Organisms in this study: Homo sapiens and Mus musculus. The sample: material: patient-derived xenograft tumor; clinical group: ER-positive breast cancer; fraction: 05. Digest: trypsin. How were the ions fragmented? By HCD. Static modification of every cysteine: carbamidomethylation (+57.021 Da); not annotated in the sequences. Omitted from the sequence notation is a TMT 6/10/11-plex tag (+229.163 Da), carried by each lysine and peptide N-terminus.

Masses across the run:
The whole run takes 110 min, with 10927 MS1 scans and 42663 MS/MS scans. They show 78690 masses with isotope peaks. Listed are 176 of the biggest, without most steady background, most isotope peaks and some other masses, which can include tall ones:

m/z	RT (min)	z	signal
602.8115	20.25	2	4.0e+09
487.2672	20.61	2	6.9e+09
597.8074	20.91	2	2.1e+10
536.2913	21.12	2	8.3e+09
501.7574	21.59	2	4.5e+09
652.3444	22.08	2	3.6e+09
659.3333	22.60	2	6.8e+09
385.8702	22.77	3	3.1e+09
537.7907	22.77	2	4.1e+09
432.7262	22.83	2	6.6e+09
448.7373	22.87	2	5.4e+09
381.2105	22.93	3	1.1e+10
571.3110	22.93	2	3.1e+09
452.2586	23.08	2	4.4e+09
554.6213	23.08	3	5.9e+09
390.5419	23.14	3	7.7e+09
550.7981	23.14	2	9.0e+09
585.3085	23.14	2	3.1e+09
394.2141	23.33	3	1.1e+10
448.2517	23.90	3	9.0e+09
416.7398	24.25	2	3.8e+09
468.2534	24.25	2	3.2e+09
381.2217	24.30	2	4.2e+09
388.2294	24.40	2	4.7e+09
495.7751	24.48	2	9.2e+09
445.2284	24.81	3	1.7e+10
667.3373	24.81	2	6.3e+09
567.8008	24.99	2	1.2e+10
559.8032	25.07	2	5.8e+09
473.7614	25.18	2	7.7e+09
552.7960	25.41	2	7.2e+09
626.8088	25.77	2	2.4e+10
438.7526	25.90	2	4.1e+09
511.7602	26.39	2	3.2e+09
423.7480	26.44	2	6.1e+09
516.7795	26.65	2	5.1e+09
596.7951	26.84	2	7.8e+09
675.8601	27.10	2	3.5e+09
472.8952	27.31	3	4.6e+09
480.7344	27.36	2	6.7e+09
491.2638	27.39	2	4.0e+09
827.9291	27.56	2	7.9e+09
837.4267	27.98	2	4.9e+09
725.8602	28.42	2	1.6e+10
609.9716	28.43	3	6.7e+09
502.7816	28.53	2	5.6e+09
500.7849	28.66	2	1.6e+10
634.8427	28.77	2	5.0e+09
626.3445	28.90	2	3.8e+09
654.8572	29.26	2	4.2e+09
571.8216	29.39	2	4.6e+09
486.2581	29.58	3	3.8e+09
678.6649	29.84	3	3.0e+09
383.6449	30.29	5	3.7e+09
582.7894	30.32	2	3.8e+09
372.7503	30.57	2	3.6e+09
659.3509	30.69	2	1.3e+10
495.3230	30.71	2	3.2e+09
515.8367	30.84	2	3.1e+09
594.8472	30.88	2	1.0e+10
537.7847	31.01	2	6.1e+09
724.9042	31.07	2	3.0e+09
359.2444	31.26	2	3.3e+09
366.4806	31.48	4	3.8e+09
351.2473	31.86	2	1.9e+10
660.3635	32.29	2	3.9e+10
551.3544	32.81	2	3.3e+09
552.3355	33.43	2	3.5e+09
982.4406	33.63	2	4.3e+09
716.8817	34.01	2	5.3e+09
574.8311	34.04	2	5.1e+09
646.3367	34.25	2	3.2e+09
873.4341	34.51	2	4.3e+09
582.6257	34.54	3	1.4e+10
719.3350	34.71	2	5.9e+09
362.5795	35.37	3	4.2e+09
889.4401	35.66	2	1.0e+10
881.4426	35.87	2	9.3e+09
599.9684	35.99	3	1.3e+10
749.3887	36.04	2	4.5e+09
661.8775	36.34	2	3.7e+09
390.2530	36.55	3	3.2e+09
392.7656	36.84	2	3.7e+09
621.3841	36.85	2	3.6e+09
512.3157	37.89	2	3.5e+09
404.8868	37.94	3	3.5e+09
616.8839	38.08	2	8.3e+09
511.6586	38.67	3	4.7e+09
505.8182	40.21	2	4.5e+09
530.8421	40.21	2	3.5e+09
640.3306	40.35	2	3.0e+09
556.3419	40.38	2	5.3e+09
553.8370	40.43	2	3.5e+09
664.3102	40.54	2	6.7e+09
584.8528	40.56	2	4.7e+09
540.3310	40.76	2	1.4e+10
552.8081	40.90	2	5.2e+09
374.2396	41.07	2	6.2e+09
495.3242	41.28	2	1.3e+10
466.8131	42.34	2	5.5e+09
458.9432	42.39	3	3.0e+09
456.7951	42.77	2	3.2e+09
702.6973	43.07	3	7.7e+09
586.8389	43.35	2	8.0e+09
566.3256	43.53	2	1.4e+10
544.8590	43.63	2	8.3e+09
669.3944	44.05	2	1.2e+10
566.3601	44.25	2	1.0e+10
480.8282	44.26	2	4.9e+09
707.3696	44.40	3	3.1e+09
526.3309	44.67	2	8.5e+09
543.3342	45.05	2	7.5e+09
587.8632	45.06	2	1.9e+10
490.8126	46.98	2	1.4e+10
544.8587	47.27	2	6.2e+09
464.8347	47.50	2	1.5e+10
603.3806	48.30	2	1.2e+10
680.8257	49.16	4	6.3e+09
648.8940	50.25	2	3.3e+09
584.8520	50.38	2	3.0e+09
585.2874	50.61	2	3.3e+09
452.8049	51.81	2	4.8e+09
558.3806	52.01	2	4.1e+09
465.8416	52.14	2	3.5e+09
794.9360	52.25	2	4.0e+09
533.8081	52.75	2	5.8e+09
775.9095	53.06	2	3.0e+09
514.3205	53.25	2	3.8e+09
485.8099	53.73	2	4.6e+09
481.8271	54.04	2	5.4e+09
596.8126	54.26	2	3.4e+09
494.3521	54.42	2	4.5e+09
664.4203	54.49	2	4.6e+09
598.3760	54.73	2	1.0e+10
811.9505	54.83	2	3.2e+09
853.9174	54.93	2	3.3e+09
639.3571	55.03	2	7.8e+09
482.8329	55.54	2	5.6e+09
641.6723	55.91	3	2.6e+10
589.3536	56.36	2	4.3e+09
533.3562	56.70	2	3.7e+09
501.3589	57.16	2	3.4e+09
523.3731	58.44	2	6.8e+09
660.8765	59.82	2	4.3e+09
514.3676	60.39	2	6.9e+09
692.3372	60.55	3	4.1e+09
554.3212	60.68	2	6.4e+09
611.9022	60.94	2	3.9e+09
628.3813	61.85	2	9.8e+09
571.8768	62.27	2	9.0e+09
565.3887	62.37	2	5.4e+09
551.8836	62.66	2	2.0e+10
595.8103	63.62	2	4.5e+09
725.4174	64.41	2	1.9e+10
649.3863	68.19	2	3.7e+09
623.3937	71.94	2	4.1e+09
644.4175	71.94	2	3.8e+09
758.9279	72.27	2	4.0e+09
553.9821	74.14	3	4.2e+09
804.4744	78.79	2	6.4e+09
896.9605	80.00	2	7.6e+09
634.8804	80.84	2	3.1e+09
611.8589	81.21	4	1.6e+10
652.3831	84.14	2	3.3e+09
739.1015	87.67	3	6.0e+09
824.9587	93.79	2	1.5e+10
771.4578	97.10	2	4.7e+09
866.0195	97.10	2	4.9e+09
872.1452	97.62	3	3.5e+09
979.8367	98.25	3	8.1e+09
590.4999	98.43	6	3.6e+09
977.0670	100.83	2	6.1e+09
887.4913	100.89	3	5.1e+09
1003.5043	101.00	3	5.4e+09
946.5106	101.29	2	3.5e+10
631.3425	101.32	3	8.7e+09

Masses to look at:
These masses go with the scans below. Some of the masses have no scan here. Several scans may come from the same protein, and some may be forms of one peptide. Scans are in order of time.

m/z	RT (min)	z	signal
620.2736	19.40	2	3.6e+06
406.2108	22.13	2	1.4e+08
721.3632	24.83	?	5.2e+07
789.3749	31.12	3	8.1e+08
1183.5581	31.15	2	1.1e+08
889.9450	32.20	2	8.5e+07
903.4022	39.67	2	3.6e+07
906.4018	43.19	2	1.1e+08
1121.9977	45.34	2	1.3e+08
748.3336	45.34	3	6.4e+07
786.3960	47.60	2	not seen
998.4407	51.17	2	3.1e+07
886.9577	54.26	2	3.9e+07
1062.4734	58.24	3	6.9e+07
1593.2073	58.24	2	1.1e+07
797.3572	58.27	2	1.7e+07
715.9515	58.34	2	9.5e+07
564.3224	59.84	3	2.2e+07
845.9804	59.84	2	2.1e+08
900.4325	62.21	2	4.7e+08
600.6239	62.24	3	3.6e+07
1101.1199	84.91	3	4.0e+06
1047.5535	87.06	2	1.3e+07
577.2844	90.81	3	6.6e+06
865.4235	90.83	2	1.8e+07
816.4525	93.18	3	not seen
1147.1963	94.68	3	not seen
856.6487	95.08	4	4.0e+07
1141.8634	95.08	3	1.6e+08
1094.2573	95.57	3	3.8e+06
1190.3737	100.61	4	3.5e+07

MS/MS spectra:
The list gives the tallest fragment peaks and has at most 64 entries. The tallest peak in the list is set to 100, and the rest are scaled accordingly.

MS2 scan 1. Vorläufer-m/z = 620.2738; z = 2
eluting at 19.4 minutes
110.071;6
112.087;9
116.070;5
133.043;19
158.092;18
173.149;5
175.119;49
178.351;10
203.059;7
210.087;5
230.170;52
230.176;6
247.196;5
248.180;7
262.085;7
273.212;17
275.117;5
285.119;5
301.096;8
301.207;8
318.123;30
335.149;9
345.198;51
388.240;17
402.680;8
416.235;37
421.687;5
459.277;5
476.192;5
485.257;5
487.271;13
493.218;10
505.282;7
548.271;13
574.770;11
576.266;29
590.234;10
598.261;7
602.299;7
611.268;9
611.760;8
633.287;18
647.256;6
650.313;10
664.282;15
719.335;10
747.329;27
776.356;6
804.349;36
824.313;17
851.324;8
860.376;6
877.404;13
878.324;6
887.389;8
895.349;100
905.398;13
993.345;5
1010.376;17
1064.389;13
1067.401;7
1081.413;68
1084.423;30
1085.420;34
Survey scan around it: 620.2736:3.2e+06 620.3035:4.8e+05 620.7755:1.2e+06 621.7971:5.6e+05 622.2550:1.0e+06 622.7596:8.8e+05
Ions assigned: 175.119 y1; 335.149 y2; 493.218 y4; 664.282 y6; 824.313 y7; 895.349 y8; 345.198 b1; 416.235 b2; 576.266 b3; 633.287 b4; 747.329 b5; 804.349 b6; 905.398 b7; 158.092 y1-17; 318.123 y2-17; 476.192 y4-17; 590.234 y5-17; 647.256 y6-17; 878.324 y8-17; 887.389 b7-18; 388.240 a2; 548.271 a3; 719.335 a5; 776.356 a6; 877.404 a7; 611.268 prec-18^2+; 611.760 prec-17^2+; 262.085 int TC; 112.087 immonium R-17; 133.043 immonium C(cam); 230.170 whole tag
Ranking: {"DACGNGTCR": 0.99}

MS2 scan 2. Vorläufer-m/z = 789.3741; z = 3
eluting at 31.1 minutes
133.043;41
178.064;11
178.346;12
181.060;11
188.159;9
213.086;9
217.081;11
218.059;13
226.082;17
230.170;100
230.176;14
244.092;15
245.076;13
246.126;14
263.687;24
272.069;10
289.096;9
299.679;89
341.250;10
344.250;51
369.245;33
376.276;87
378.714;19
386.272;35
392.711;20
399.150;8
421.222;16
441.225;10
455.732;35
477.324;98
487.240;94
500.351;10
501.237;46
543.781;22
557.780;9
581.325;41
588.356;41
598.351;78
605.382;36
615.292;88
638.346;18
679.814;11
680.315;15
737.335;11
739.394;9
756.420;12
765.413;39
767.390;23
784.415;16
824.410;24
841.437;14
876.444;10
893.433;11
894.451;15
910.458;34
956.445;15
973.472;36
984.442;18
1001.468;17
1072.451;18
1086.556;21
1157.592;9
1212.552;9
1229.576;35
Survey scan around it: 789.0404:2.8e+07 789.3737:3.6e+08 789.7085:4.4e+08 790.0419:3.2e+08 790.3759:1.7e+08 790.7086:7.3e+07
Ions assigned: 376.276 y1; 477.324 y2; 605.382 y3; 765.413 y4; 894.451 y5; 386.272 b1; 598.351 b3; 299.679 b3^2+; 784.415 b5; 392.711 b5^2+; 841.437 b6; 421.222 b6^2+; 1001.468 b7; 501.237 b7^2+; 557.780 b8^2+; 1229.576 b9; 615.292 b9^2+; 679.814 b10^2+; 588.356 y3-17; 876.444 y5-18; 581.325 b3-17; 638.346 b4-17; 767.390 b5-17; 824.410 b6-17; 984.442 b7-17; 1212.552 b9-17; 756.420 a5; 973.472 a7; 213.086 int PD; 217.081 int DE-28; 218.059 int GC; 226.082 int EN-18; 244.092 int EN; 245.076 int DE; 289.096 int CQ; 399.150 int PDGE; 133.043 immonium C(cam); 230.170 whole tag; 680.315 b10^2+ isotope
Ranking: {"RPDGEGCIDENECQTK": 0.99}

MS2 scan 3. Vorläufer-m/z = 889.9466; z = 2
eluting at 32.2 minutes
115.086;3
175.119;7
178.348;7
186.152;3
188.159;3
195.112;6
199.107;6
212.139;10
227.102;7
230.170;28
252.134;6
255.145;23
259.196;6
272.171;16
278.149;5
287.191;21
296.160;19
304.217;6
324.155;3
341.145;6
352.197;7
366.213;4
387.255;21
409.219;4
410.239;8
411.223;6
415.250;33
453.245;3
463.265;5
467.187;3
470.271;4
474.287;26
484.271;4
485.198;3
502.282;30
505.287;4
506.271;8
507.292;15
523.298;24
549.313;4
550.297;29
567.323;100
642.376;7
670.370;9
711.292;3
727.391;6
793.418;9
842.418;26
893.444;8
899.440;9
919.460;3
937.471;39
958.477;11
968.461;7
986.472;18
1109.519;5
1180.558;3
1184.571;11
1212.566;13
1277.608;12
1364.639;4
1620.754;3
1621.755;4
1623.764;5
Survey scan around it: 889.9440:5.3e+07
Ions assigned: 175.119 y1; 272.171 y2; 470.271 y4; 567.323 y5; 793.418 y7; 937.471 y9; 1109.519 y11; 1180.558 y12; 1277.608 y13; 1364.639 y14; 287.191 b1; 415.250 b2; 502.282 b3; 670.370 b5; 727.391 b6; 842.418 b7; 899.440 b8; 986.472 b9; 1212.566 b11; 255.145 y2-17; 453.245 y4-17; 549.313 y5-18; 550.297 y5-17; 919.460 y9-18; 484.271 b3-18; 968.461 b9-18; 259.196 a1; 387.255 a2; 474.287 a3; 642.376 a5; 958.477 a9; 1184.571 a11; 195.112 int PP; 199.107 int PT; 227.102 int PE; 278.149 int PPT-18; 296.160 int PPT; 324.155 int PEP; 341.145 int PAGD; 485.198 int PAGDGS; 230.170 whole tag
Ranking: {"GQSPAGDGSPEPPTPR": 0.99}

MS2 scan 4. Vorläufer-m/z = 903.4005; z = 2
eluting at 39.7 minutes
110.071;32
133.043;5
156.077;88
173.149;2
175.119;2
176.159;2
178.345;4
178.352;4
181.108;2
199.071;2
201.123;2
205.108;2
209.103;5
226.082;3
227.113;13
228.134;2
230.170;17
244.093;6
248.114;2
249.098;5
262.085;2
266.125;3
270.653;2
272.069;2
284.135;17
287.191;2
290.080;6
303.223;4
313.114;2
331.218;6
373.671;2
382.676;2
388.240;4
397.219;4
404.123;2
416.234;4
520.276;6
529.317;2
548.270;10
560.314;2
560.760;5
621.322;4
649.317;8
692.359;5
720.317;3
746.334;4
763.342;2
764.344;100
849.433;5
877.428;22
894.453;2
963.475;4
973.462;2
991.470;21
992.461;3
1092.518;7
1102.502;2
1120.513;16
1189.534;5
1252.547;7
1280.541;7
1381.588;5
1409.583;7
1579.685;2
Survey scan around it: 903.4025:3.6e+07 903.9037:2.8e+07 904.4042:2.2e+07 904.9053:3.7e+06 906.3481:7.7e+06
Ions assigned: 156.077 y1; 227.113 y2; 284.135 y3; 397.219 y4; 331.218 b1; 388.240 b2; 548.270 b3; 649.317 b4; 764.344 b5; 877.428 b6; 991.470 b7; 1120.513 b8; 1280.541 b9; 1409.583 b10; 1579.685 b12; 209.103 y2-18; 266.125 y3-18; 746.334 b5-18; 973.462 b7-18; 1102.502 b8-18; 303.223 a1; 520.276 a3; 621.322 a4; 849.433 a6; 963.475 a7; 1092.518 a8; 1252.547 a9; 1381.588 a10; 226.082 int NE-18; 228.134 int IN; 244.093 int NE; 262.085 int CT; 272.069 int EC-18; 290.080 int EC; 404.123 int NEC; 110.071 immonium H; 133.043 immonium C(cam); 230.170 whole tag
Ranking: {"TGCTDINECEIGAH": 0.99}

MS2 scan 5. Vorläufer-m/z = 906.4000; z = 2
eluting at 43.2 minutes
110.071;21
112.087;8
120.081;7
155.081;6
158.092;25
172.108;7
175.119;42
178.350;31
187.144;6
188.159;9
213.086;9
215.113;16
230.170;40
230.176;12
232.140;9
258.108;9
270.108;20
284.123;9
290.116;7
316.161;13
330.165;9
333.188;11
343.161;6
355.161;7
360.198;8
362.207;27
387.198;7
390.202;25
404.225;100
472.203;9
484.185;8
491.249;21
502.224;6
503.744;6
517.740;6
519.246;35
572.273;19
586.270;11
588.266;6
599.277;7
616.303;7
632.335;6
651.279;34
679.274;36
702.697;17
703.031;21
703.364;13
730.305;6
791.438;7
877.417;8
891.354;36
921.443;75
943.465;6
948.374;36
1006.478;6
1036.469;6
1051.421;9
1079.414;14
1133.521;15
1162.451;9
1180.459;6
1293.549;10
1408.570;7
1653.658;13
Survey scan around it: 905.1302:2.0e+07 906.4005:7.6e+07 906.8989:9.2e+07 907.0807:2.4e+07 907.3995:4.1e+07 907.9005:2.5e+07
Ions assigned: 175.119 y1; 232.140 y2; 333.188 y3; 404.225 y4; 632.335 y6; 921.443 y9; 1036.469 y10; 1133.521 y11; 390.202 b1; 519.246 b2; 679.274 b3; 891.354 b5; 948.374 b6; 1079.414 b7; 1180.459 b8; 1293.549 b9; 1408.570 b10; 158.092 y1-17; 215.113 y2-17; 316.161 y3-17; 387.198 y4-17; 502.224 y5-17; 1162.451 b8-18; 362.207 a1; 491.249 a2; 651.279 a3; 1051.421 a7; 213.086 int PN(+0.98); 270.108 int PN(+0.98)G; 290.116 int GMT; 330.165 int TLD; 112.087 immonium R-17; 230.170 whole tag
Ranking: {"CECPN(+0.98)GMTLDATGR": 0.99}

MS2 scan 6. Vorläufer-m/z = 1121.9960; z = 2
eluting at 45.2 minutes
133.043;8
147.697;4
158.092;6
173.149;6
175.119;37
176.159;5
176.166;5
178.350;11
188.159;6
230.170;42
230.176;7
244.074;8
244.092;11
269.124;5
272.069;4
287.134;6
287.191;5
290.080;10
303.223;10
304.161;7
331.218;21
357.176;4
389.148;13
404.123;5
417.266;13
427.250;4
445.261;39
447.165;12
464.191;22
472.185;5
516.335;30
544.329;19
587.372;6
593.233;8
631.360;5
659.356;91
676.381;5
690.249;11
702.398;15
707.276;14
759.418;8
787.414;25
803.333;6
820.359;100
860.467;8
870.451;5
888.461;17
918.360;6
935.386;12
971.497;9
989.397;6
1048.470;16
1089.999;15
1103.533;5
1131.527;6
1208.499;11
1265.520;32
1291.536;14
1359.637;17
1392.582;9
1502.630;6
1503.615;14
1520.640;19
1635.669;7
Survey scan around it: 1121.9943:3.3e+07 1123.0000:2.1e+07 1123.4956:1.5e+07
Ions assigned: 175.119 y1; 304.161 y2; 464.191 y3; 593.233 y4; 707.276 y5; 820.359 y6; 935.386 y7; 1048.470 y8; 1208.499 y9; 331.218 b1; 445.261 b2; 544.329 b3; 659.356 b4; 787.414 b5; 888.461 b6; 158.092 y1-17; 287.134 y2-17; 447.165 y3-17; 690.249 y5-17; 803.333 y6-17; 918.360 y7-17; 1291.536 y10-64; 1392.582 y11-64; 1520.640 y12-64; 1635.669 y13-64; 427.250 b2-18; 870.451 b6-18; 971.497 b7-64; 1131.527 b8-64; 1359.637 b10-64; 303.223 a1; 417.266 a2; 516.335 a3; 631.360 a4; 759.418 a5; 860.467 a6; 1089.999 prec-64^2+; 244.092 int DQ; 272.069 int EC-18; 290.080 int EC; 357.176 int INE; 389.148 int CLD; 404.123 int NEC; 133.043 immonium C(cam); 230.170 whole tag
Ranking: {"TNVDQTM(+15.99)CLDINECER": 0.99}

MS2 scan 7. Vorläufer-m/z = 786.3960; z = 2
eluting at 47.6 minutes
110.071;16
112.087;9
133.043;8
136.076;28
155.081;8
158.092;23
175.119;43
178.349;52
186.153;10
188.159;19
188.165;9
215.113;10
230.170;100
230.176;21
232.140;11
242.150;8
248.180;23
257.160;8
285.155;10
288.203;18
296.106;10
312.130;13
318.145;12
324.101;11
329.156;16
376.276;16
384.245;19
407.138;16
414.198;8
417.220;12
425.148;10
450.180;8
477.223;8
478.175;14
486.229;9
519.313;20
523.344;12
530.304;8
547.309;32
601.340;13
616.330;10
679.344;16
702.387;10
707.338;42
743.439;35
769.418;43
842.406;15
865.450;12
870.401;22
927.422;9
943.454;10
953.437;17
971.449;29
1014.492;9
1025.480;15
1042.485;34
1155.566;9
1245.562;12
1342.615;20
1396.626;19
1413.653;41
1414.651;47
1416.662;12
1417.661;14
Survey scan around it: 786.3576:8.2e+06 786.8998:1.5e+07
Ions assigned: 175.119 y1; 232.140 y2; 417.220 y4; 530.304 y5; 601.340 y6; 702.387 y7; 865.450 y8; 1025.480 y9; 1245.562 y11; 384.245 b2; 547.309 b3; 707.338 b4; 870.401 b5; 971.449 b6; 1042.485 b7; 1155.566 b8; 158.092 y1-17; 215.113 y2-17; 329.156 y3-17; 953.437 b6-18; 519.313 a3; 679.344 a4; 842.406 a5; 943.454 a6; 1014.492 a7; 407.138 int CYT-18; 425.148 int CYT; 112.087 immonium R-17; 133.043 immonium C(cam); 136.076 immonium Y; 230.170 whole tag
Ranking: {"PGYCYTALANGR": 0.99}

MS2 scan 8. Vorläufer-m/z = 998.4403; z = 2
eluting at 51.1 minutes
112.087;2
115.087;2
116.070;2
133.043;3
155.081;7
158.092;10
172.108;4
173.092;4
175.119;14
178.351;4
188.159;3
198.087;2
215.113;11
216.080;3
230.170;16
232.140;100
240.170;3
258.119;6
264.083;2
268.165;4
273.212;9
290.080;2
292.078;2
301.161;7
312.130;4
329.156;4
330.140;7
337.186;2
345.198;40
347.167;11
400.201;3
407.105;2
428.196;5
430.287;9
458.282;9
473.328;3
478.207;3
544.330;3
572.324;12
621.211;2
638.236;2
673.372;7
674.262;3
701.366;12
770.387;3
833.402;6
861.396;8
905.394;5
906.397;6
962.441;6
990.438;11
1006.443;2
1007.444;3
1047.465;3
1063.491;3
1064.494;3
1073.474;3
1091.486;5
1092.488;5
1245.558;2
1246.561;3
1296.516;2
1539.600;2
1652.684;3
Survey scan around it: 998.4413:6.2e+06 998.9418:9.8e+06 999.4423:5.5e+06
Ions assigned: 175.119 y1; 232.140 y2; 347.167 y3; 478.207 y4; 638.236 y5; 905.394 y8; 1006.443 y9; 345.198 b1; 458.282 b2; 572.324 b3; 701.366 b4; 861.396 b5; 990.438 b6; 1091.486 b7; 1245.558 b9; 158.092 y1-17; 215.113 y2-17; 329.156 y3-18; 330.140 y3-17; 621.211 y5-17; 1073.474 b7-18; 430.287 a2; 544.330 a3; 673.372 a4; 833.402 a5; 962.441 a6; 1063.491 a7; 155.081 int PG; 264.083 int CM-28; 268.165 int PGI; 290.080 int EC; 292.078 int CM; 407.105 int CMN(+0.98); 428.196 int PGIC; 674.262 int PGICMN(+0.98); 112.087 immonium R-17; 133.043 immonium C(cam); 230.170 whole tag; 906.397 y8 isotope; 1007.444 y9 isotope; 1064.494 a7 isotope; 1092.488 b7 isotope
Ranking: {"DINECETPGICMN(+0.98)GR": 0.99}

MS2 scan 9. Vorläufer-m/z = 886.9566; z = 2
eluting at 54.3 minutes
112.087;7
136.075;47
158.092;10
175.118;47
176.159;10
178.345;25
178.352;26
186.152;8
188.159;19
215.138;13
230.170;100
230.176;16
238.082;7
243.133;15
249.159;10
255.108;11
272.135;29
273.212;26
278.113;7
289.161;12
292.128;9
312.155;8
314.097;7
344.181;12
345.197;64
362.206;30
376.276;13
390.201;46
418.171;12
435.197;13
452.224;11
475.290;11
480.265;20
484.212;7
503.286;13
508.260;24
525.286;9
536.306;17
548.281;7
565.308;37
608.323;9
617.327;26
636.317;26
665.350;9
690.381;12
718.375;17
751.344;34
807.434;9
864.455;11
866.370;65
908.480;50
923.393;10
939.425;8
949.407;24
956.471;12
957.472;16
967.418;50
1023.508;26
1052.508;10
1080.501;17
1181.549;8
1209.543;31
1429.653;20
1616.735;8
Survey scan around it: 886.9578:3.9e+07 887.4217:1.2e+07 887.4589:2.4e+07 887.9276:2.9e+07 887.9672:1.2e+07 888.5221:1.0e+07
Ions assigned: 376.276 y1; 536.306 y2; 665.350 y3; 956.471 y6; 390.201 b1; 503.286 b2; 617.327 b3; 718.375 b4; 362.206 a1; 475.290 a2; 690.381 a4; 230.170 whole tag
Ranking: {"CINTVGSFECK": 0.90}

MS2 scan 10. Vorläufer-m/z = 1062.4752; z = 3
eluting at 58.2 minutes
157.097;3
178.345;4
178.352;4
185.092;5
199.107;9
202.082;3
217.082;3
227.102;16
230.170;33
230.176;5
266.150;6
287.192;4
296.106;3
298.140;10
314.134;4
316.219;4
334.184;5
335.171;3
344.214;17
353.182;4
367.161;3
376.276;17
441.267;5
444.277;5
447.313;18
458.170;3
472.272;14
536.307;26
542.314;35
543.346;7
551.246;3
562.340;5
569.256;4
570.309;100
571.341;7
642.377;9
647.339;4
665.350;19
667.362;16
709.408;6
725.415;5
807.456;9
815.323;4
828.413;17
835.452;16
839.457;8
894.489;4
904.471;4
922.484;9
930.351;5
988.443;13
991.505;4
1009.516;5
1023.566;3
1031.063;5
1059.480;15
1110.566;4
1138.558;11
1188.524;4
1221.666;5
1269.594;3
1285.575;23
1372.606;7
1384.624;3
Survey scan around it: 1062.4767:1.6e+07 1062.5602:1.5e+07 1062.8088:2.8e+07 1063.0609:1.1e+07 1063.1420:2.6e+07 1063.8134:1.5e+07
Ions assigned: 376.276 y1; 536.307 y2; 665.350 y3; 828.413 y4; 988.443 y5; 1059.480 y6; 1188.524 y7; 1285.575 y8; 1372.606 y9; 287.192 b1; 344.214 b2; 441.267 b3; 570.309 b4; 667.362 b5; 835.452 b7; 922.484 b8; 1009.516 b9; 1138.558 b10; 1269.594 b11; 1384.624 b12; 647.339 y3-18; 904.471 b8-18; 991.505 b9-18; 316.219 a2; 542.314 a4; 807.456 a7; 894.489 a8; 1110.566 a10; 157.097 int SP-28; 185.092 int SP; 199.107 int PE-28; 202.082 int NS; 217.082 int SE; 227.102 int PE; 266.150 int PPA; 298.140 int PEA; 314.134 int SPE; 353.182 int PPAS; 458.170 int PEAC; 569.256 int PPASSE; 230.170 whole tag
Ranking: {"GGPEPPASSEMDDNSLSPEACYECK": 0.99}

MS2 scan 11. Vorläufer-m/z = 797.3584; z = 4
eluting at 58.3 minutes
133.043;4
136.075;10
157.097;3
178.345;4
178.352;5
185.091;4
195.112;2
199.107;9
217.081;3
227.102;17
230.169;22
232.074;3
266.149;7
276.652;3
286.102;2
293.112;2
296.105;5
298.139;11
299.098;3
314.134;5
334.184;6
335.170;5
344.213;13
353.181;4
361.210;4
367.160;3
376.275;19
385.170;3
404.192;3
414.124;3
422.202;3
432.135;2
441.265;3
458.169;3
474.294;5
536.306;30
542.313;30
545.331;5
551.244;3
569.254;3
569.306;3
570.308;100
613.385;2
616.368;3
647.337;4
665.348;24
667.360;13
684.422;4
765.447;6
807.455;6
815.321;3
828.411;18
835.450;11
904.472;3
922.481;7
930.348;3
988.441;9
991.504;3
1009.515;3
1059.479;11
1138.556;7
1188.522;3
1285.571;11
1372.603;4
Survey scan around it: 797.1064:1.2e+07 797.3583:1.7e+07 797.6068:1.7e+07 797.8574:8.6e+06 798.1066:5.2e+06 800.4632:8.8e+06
Ions assigned: 376.275 y1; 536.306 y2; 665.348 y3; 828.411 y4; 988.441 y5; 1059.479 y6; 1188.522 y7; 1285.571 y8; 1372.603 y9; 344.213 b2; 441.265 b3; 570.308 b4; 667.360 b5; 835.450 b7; 922.481 b8; 1009.515 b9; 1138.556 b10; 647.337 y3-18; 904.472 b8-18; 991.504 b9-18; 542.313 a4; 807.455 a7; 157.097 int SP-28; 185.091 int SP; 195.112 int PP; 199.107 int PE-28; 217.081 int SE; 227.102 int PE; 232.074 int AC; 266.149 int PPA; 293.112 int YE; 298.139 int PEA; 314.134 int SPE; 353.181 int PPAS; 385.170 int SPEA; 432.135 int DDNS; 458.169 int PEAC; 569.254 int PPASSE; 133.043 immonium C(cam); 136.075 immonium Y; 230.169 whole tag
Ranking: {"GGPEPPASSEMDDNSLSPEACYECK picked at isotope +1": 0.98}

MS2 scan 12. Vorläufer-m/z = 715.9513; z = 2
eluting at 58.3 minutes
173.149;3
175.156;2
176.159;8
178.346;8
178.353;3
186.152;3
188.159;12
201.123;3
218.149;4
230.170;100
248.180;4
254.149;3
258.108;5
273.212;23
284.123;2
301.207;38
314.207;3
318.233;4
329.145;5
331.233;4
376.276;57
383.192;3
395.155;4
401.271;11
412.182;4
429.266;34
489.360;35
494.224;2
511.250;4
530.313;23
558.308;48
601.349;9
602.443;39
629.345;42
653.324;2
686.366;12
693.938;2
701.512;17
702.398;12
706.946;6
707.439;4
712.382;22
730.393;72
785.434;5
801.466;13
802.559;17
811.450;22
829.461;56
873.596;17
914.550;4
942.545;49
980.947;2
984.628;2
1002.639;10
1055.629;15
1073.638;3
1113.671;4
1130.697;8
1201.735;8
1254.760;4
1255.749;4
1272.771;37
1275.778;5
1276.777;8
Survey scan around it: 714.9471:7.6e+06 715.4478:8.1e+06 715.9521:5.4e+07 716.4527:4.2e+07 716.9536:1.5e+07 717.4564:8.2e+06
Ions assigned: 376.276 y1; 489.360 y2; 602.443 y3; 701.512 y4; 802.559 y5; 873.596 y6; 1002.639 y7; 1130.697 y8; 301.207 b1; 429.266 b2; 558.308 b3; 629.345 b4; 730.393 b5; 829.461 b6; 942.545 b7; 1055.629 b8; 984.628 y7-18; 1113.671 y8-17; 712.382 b5-18; 811.450 b6-18; 273.212 a1; 401.271 a2; 530.313 a3; 601.349 a4; 702.398 a5; 801.466 a6; 914.550 a7; 706.946 prec-18^2+; 707.439 prec-17^2+; 201.123 int TV; 258.108 int QE; 314.207 int TVL; 329.145 int QEA; 230.170 whole tag
Ranking: {"AQEATVLLK": 0.99}

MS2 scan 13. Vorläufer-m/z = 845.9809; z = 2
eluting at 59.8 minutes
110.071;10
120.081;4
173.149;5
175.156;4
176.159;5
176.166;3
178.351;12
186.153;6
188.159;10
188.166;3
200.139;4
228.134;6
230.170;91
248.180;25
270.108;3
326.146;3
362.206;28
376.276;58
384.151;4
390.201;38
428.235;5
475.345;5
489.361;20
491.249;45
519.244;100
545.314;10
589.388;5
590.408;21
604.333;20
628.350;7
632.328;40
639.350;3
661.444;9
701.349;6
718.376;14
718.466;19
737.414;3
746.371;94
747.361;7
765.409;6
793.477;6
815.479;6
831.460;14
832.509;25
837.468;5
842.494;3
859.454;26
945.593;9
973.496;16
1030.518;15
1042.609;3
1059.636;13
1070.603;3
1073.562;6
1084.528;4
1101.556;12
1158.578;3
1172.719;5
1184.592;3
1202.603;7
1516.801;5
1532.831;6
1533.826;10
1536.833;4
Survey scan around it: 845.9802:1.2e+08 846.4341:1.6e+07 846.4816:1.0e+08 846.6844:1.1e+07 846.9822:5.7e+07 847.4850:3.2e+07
Ions assigned: 376.276 y1; 489.361 y2; 590.408 y3; 661.444 y4; 718.466 y5; 832.509 y6; 945.593 y7; 1059.636 y8; 1172.719 y9; 390.201 b1; 519.244 b2; 632.328 b3; 746.371 b4; 859.454 b5; 973.496 b6; 1030.518 b7; 1101.556 b8; 1202.603 b9; 815.479 y6-17; 1042.609 y8-17; 1084.528 b8-17; 1184.592 b9-18; 362.206 a1; 491.249 a2; 604.333 a3; 718.376 a4; 831.460 a5; 1073.562 a8; 837.468 prec-17^2+; 200.139 int IN-28; 228.134 int IN; 230.170 whole tag
Ranking: {"CEININGATLK": 0.99}

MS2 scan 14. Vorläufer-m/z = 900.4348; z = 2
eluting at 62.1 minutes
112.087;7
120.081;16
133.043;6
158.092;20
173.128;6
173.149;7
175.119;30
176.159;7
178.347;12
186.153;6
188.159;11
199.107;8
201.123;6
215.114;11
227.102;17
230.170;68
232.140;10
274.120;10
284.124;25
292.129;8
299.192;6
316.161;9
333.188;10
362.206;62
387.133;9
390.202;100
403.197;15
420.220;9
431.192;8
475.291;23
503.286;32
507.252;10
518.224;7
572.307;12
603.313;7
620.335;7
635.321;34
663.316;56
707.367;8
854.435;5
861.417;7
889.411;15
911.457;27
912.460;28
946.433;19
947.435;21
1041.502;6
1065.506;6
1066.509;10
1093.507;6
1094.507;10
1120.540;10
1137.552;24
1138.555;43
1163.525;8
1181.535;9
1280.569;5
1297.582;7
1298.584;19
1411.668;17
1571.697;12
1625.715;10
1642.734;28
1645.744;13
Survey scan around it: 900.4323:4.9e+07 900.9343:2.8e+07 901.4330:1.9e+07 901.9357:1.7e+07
Ions assigned: 175.119 y1; 232.140 y2; 333.188 y3; 420.220 y4; 507.252 y5; 620.335 y6; 707.367 y7; 854.435 y8; 911.457 y9; 1137.552 y11; 1297.582 y12; 390.202 b1; 503.286 b2; 663.316 b3; 889.411 b5; 946.433 b6; 1093.507 b7; 158.092 y1-17; 215.114 y2-17; 316.161 y3-17; 403.197 y4-17; 603.313 y6-17; 362.206 a1; 475.291 a2; 635.321 a3; 861.417 a5; 1065.506 a7; 173.128 int SL-28; 199.107 int PE-28; 201.123 int SL; 227.102 int PE; 274.120 int LC; 284.124 int PEG; 292.129 int GFS; 387.133 int CPE; 431.192 int PEGF; 518.224 int PEGFS; 112.087 immonium R-17; 120.081 immonium F; 133.043 immonium C(cam); 230.170 whole tag; 912.460 y9 isotope; 947.435 b6 isotope
Ranking: {"CLCPEGFSLSSTGR": 0.99}

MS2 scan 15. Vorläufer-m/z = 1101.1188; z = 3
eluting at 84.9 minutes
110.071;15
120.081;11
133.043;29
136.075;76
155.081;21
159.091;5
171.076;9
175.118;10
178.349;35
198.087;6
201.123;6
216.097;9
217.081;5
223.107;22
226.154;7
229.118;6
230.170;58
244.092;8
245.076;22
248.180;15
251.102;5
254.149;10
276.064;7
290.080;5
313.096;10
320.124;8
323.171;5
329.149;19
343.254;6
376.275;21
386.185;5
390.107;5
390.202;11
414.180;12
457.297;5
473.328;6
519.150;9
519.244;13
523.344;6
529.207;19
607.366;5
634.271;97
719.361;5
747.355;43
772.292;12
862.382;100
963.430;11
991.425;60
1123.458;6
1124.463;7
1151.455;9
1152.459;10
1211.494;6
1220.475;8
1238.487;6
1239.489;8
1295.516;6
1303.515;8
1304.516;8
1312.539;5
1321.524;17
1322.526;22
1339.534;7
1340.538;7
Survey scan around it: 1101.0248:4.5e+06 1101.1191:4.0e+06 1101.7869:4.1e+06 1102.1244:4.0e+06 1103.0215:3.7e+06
Ions assigned: 329.149 y2; 390.202 b1; 519.244 b2; 634.271 b3; 747.355 b4; 862.382 b5; 991.425 b6; 1151.455 b7; 1238.487 b8; 1339.534 b9; 1304.516 y12-17; 1220.475 b8-18; 719.361 a4; 963.430 a6; 1123.458 a7; 155.081 int PG; 198.087 int TN-18; 201.123 int TV; 216.097 int TN; 217.081 int ED-28; 223.107 int SY-28; 229.118 int DI; 244.092 int GGE; 245.076 int ED; 251.102 int SY; 254.149 int PGV; 276.064 int CD; 290.080 int EC; 390.107 int CDGG; 414.180 int PGVC; 529.207 int PGVCD; 120.081 immonium F; 133.043 immonium C(cam); 136.075 immonium Y; 230.170 whole tag; 1124.463 a7 isotope; 1152.459 b7 isotope; 1239.489 b8 isotope; 1340.538 b9 isotope
Ranking: {"CEDIDECSTIPGVCDGGECTNTVSSYF": 0.90}

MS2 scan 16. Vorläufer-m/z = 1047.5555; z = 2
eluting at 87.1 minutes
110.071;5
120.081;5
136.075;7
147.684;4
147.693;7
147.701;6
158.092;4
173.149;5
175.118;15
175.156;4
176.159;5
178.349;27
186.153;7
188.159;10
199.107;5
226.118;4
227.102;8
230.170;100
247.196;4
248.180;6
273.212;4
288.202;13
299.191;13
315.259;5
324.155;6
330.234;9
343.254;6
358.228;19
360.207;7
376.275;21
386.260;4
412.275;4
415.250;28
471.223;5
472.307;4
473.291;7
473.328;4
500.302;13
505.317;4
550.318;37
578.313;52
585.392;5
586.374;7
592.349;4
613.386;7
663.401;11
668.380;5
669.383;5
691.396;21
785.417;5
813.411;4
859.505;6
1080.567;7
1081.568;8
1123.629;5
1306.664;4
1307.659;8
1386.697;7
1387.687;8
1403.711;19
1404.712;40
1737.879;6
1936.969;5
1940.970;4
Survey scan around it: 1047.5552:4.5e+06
Ions assigned: 175.118 y1; 288.202 y2; 1080.567 y10; 1306.664 y12; 1403.711 y13; 358.228 b1; 415.250 b2; 578.313 b3; 691.396 b4; 158.092 y1-17; 1386.697 y13-17; 330.234 a1; 550.318 a3; 663.401 a4; 324.155 int PPE; 471.223 int PPEF; 120.081 immonium F; 136.075 immonium Y; 230.170 whole tag; 1081.568 y10 isotope
Ranking: {"QGYLPPEFTAGLSSELR": 0.99}

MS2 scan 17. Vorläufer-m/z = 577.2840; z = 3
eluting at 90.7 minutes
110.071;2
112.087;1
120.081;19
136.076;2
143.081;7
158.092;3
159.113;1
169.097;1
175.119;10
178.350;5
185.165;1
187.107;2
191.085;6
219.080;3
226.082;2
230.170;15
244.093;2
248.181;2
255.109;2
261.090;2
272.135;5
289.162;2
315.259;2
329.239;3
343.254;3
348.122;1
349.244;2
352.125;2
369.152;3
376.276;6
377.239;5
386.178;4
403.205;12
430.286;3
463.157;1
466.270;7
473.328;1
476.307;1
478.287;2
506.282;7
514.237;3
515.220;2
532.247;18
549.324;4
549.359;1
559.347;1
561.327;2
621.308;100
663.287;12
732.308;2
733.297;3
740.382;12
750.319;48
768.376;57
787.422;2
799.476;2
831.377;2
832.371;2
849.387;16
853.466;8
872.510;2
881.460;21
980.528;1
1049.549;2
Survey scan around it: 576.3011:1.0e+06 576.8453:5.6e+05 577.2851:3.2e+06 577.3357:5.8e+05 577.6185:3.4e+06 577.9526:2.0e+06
Ions assigned: 175.119 y1; 289.162 y2; 403.205 y3; 532.247 y4; 663.287 y5; 750.319 y6; 849.387 y7; 377.239 b1; 506.282 b2; 621.308 b3; 768.376 b4; 881.460 b5; 980.528 b6; 158.092 y1-17; 272.135 y2-17; 386.178 y3-17; 514.237 y4-18; 515.220 y4-17; 732.308 y6-18; 733.297 y6-17; 831.377 y7-18; 1049.549 b7-18; 349.244 a1; 478.287 a2; 740.382 a4; 853.466 a5; 159.113 int VS-28; 169.097 int VS-18; 187.107 int VS; 191.085 int SM-28; 219.080 int SM; 226.082 int EN-18; 244.093 int EN; 261.090 int ME; 348.122 int SME; 112.087 immonium R-17; 120.081 immonium F; 230.170 whole tag
Ranking: {"FEDFLVSMENNR": 0.99}

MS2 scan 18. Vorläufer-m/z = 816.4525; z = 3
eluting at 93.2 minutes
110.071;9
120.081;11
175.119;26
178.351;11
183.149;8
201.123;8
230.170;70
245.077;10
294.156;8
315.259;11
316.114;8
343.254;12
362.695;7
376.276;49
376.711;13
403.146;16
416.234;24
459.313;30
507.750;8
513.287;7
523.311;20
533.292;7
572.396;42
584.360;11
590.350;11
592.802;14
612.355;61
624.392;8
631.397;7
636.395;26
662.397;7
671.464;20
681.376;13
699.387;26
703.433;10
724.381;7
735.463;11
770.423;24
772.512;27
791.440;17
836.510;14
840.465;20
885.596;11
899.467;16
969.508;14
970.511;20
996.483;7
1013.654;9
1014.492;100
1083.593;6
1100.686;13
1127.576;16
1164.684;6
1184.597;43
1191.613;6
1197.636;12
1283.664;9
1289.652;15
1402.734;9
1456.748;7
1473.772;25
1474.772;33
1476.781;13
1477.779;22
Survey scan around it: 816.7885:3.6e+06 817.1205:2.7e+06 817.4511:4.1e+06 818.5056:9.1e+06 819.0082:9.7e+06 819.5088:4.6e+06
Ions assigned: 376.276 y1; 523.311 y2; 636.395 y3; 735.463 y4; 836.510 y5; 1164.684 y9; 416.234 b2; 513.287 b3; 612.355 b4; 699.387 b5; 770.423 b6; 899.467 b7; 1014.492 b8; 1127.576 b9; 1184.597 b10; 1283.664 b11; 459.313 y2-64; 572.396 y3-64; 671.464 y4-64; 772.512 y5-64; 885.596 y6-64; 1013.654 y8-64; 1100.686 y9-64; 681.376 b5-18; 996.483 b8-18; 584.360 a4; 201.123 int TV; 245.077 int ED; 316.114 int AED; 403.146 int SAED; 230.170 whole tag
Ranking: {"GEPVSAEDLGVSGALTVLM(+15.99)K": 0.99}

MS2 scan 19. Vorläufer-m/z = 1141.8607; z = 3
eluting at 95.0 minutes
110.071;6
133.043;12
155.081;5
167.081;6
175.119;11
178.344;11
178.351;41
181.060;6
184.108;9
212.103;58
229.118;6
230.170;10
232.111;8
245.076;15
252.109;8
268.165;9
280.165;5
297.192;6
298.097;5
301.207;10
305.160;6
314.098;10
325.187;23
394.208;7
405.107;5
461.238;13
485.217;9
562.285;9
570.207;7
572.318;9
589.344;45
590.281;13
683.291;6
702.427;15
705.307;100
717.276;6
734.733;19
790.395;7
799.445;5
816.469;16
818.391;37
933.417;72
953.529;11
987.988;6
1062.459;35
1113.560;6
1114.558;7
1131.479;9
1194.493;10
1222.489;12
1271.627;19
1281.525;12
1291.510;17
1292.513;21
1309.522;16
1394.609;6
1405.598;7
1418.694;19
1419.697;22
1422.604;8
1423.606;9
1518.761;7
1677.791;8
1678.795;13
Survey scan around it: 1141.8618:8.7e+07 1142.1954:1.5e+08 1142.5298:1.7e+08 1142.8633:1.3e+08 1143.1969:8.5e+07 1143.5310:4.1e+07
Ions assigned: 175.119 y1; 589.344 y5; 702.427 y6; 816.469 y7; 953.529 y8; 1113.560 y9; 1271.627 y11; 1418.694 y12; 1677.791 y14; 301.207 b1; 461.238 b2; 590.281 b3; 705.307 b4; 818.391 b5; 933.417 b6; 1062.459 b7; 1222.489 b8; 1309.522 b9; 1422.604 b10; 305.160 y2-17; 572.318 y5-17; 799.445 y7-17; 1291.510 b9-18; 562.285 a3; 790.395 a5; 1194.493 a8; 1281.525 a9; 1394.609 a10; 155.081 int PG; 184.108 int PN-28; 212.103 int PN; 229.118 int DI; 245.076 int ED; 252.109 int HN; 268.165 int LPG; 298.097 int CH; 325.187 int LPN; 405.107 int CED; 485.217 int PNIC; 110.071 immonium H; 133.043 immonium C(cam); 230.170 whole tag; 1114.558 y9 isotope; 1292.513 b9-18 isotope; 1419.697 y12 isotope; 1423.606 b10 isotope; 1678.795 y14 isotope
Ranking: {"ACEDIDECSLPNICVFGTCHNLPGLFR": 0.99}

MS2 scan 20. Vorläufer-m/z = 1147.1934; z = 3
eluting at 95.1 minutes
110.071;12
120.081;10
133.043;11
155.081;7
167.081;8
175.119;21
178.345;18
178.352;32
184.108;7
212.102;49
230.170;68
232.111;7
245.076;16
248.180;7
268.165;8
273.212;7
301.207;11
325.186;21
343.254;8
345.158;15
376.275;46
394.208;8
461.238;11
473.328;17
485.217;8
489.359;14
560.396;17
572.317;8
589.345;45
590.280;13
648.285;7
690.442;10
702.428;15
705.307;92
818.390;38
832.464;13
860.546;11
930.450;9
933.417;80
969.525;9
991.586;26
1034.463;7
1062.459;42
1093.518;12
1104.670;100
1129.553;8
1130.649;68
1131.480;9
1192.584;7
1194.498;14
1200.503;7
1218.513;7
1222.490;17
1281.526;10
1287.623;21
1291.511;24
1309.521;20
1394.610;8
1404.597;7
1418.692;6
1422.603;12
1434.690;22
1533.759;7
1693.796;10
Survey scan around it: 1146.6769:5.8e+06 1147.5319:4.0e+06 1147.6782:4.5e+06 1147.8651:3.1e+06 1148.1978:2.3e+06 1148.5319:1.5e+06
Ions assigned: 175.119 y1; 589.345 y5; 702.428 y6; 969.525 y8; 1129.553 y9; 1287.623 y11; 1434.690 y12; 1533.759 y13; 1693.796 y14; 301.207 b1; 461.238 b2; 590.280 b3; 705.307 b4; 818.390 b5; 933.417 b6; 1062.459 b7; 1222.490 b8; 1309.521 b9; 1422.603 b10; 572.317 y5-17; 1291.511 b9-18; 1404.597 b10-18; 273.212 a1; 1034.463 a7; 1194.498 a8; 1281.526 a9; 1394.610 a10; 155.081 int PG; 184.108 int PN-28; 212.102 int PN; 245.076 int ED; 268.165 int LPG; 325.186 int LPN; 485.217 int PNIC; 110.071 immonium H; 120.081 immonium F; 133.043 immonium C(cam); 230.170 whole tag
Ranking: {"ACEDIDECSLPNICVFGTCH(+15.99)NLPGLFR": 0.35}

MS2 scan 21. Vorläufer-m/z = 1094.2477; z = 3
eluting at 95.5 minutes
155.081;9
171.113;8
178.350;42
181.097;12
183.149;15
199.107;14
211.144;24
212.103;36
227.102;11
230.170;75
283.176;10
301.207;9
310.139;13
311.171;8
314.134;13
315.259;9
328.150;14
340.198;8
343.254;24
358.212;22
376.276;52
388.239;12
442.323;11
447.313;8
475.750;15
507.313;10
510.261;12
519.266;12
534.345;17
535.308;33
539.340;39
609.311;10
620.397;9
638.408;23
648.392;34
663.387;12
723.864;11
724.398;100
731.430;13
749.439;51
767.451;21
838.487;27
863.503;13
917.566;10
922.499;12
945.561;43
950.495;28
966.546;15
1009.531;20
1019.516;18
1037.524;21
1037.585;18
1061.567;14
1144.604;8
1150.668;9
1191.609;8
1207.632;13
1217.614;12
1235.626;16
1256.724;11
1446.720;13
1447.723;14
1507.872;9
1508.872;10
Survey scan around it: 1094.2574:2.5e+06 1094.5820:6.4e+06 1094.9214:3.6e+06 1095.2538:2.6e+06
Ions assigned: 376.276 y1; 447.313 y2; 534.345 y3; 663.387 y4; 863.503 y6; 301.207 b1; 388.239 b2; 535.308 b3; 648.392 b4; 749.439 b5; 945.561 b7; 1061.567 y8-17; 731.430 b5-18; 507.313 a3; 620.397 a4; 917.566 a7; 212.103 int PGG; 311.171 int VPGG; 230.170 whole tag
Ranking: {"ASFITPVPGGVGPMTVAMLM(+15.99)QSTVESAK": 0.35, "ASFITPVPGGVGPM(+15.99)TVAMLMQSTVESAK": 0.25, "ASFITPVPGGVGPMTVAM(+15.99)LMQSTVESAK": 0.25}
The fragments leave the site open.

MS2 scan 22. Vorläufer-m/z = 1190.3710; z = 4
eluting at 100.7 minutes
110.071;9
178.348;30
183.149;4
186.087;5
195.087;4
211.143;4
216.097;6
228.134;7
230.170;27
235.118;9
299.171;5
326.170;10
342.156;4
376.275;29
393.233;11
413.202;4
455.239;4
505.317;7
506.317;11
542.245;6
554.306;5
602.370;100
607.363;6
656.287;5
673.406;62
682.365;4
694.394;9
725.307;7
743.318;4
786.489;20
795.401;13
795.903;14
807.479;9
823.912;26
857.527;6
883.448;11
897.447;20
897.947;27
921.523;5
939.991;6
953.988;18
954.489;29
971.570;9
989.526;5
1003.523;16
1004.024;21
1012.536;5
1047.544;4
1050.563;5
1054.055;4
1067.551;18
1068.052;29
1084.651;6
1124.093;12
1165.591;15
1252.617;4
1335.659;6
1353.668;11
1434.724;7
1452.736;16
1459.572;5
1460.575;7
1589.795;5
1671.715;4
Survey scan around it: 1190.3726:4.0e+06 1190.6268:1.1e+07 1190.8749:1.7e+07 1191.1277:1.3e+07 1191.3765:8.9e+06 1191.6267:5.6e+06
Ions assigned: 376.275 y1; 505.317 y2; 602.370 y3; 673.406 y4; 786.489 y5; 857.527 y6; 971.570 y7; 1084.651 y8; 393.233 b1; 506.317 b2; 607.363 b3; 694.394 b4; 807.479 b5; 921.523 b6; 1050.563 b7; 1165.591 b8; 1252.617 b9; 1353.668 b10; 1452.736 b11; 1589.795 b12; 795.401 b12^2+; 823.912 b13^2+; 897.447 b14^2+; 953.988 b15^2+; 1003.523 b16^2+; 1067.551 b17^2+; 1124.093 b18^2+; 1335.659 b10-18; 1434.724 b11-18; 183.149 int LP-28; 186.087 int NA; 195.087 int HG; 211.143 int LP; 216.097 int NT; 228.134 int LN; 299.171 int INA; 326.170 int PLD; 342.156 int HGF; 413.202 int PLDS; 455.239 int HGFL; 542.245 int PLDSE; 656.287 int PLDSEN; 110.071 immonium H; 230.170 whole tag; 795.903 b12^2+ isotope; 897.947 b14^2+ isotope; 954.489 b15^2+ isotope; 1004.024 b16^2+ isotope; 1068.052 b17^2+ isotope
Ranking: {"YITSLNEDSTVHGFLVQLPLDSENSINTEEVINAIAPEK": 0.99}

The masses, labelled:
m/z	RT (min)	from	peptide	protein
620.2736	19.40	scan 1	DACGNGTCR	Fbn1
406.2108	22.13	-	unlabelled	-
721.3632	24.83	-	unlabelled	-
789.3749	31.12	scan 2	RPDGEGCIDENECQTK	Fbn1
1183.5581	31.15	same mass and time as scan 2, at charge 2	RPDGEGCIDENECQTK	Fbn1
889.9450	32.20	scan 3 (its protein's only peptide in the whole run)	GQSPAGDGSPEPPTPR	NOL6 (rests on one peptide)
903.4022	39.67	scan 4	TGCTDINECEIGAH	Fbn1
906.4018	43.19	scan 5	CECPN(+0.98)GMTLDATGR	Fbn1
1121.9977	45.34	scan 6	TNVDQTM(+15.99)CLDINECER	Fbn1
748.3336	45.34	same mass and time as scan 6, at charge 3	TNVDQTM(+15.99)CLDINECER	Fbn1
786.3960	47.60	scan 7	PGYCYTALANGR	Fbn1
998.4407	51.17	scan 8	DINECETPGICMN(+0.98)GR	Fbn1
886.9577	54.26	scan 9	CINTVGSFECK	Fbn1
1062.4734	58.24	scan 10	GGPEPPASSEMDDNSLSPEACYECK	Fbn1
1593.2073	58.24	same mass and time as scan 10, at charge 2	GGPEPPASSEMDDNSLSPEACYECK	Fbn1
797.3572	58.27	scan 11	GGPEPPASSEMDDNSLSPEACYECK picked at isotope +1	Fbn1
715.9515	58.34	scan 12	AQEATVLLK	Sptb
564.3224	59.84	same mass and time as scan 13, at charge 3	CEININGATLK	Fbn1
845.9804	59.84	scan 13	CEININGATLK	Fbn1
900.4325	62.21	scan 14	CLCPEGFSLSSTGR	Fbn1
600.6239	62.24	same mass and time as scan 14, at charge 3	CLCPEGFSLSSTGR	Fbn1
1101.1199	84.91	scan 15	CEDIDECSTIPGVCDGGECTNTVSSYF	Fbn1
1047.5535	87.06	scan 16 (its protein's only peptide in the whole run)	QGYLPPEFTAGLSSELR	PKMYT1 (rests on one peptide)
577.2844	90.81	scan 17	FEDFLVSMENNR	Sptb
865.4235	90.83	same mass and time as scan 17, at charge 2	FEDFLVSMENNR	Sptb
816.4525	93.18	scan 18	GEPVSAEDLGVSGALTVLM(+15.99)K	MTHFD1
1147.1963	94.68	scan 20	ACEDIDECSLPNICVFGTCH(+15.99)NLPGLFR (only a guess)	Fbn1, if the peptide is right
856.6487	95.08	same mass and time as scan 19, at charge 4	ACEDIDECSLPNICVFGTCHNLPGLFR	Fbn1
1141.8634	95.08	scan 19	ACEDIDECSLPNICVFGTCHNLPGLFR	Fbn1
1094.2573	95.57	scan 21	ASFITPVPGGVGPMTVAMLM(+15.99)QSTVESAK (site uncertain)	MTHFD1
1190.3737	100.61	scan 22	YITSLNEDSTVHGFLVQLPLDSENSINTEEVINAIAPEK	MTHFD1

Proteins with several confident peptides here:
- Scans 1, 2, 4, 5, 6, 7, 8, 9, 10, 11, 13, 14, 15 and 19: 13 peptides of Fibrillin-1 (Fbn1, Q61554, Mus musculus). These scans cover residues 262-272, 286-312, 333-344, 615-629, 864-874, 937-950, 1320-1333, 1445-1471, 1884-1908, 2040-2053, 2285-2300 and 2697-2721 of its 2873 residues. Scan 20 may belong here too.
- Scans 12 and 17: 2 peptides of Spectrin beta chain, erythrocytic (Sptb, P15508, Mus musculus). These scans cover residues 1202-1213 and 1255-1263 of its 2128 residues.
- Scans 18, 21 and 22: 3 peptides of C-1-tetrahydrofolate synthase, cytoplasmic (MTHFD1, P11586). These scans cover residues 84-122, 265-292 and 597-616 of its 935 residues.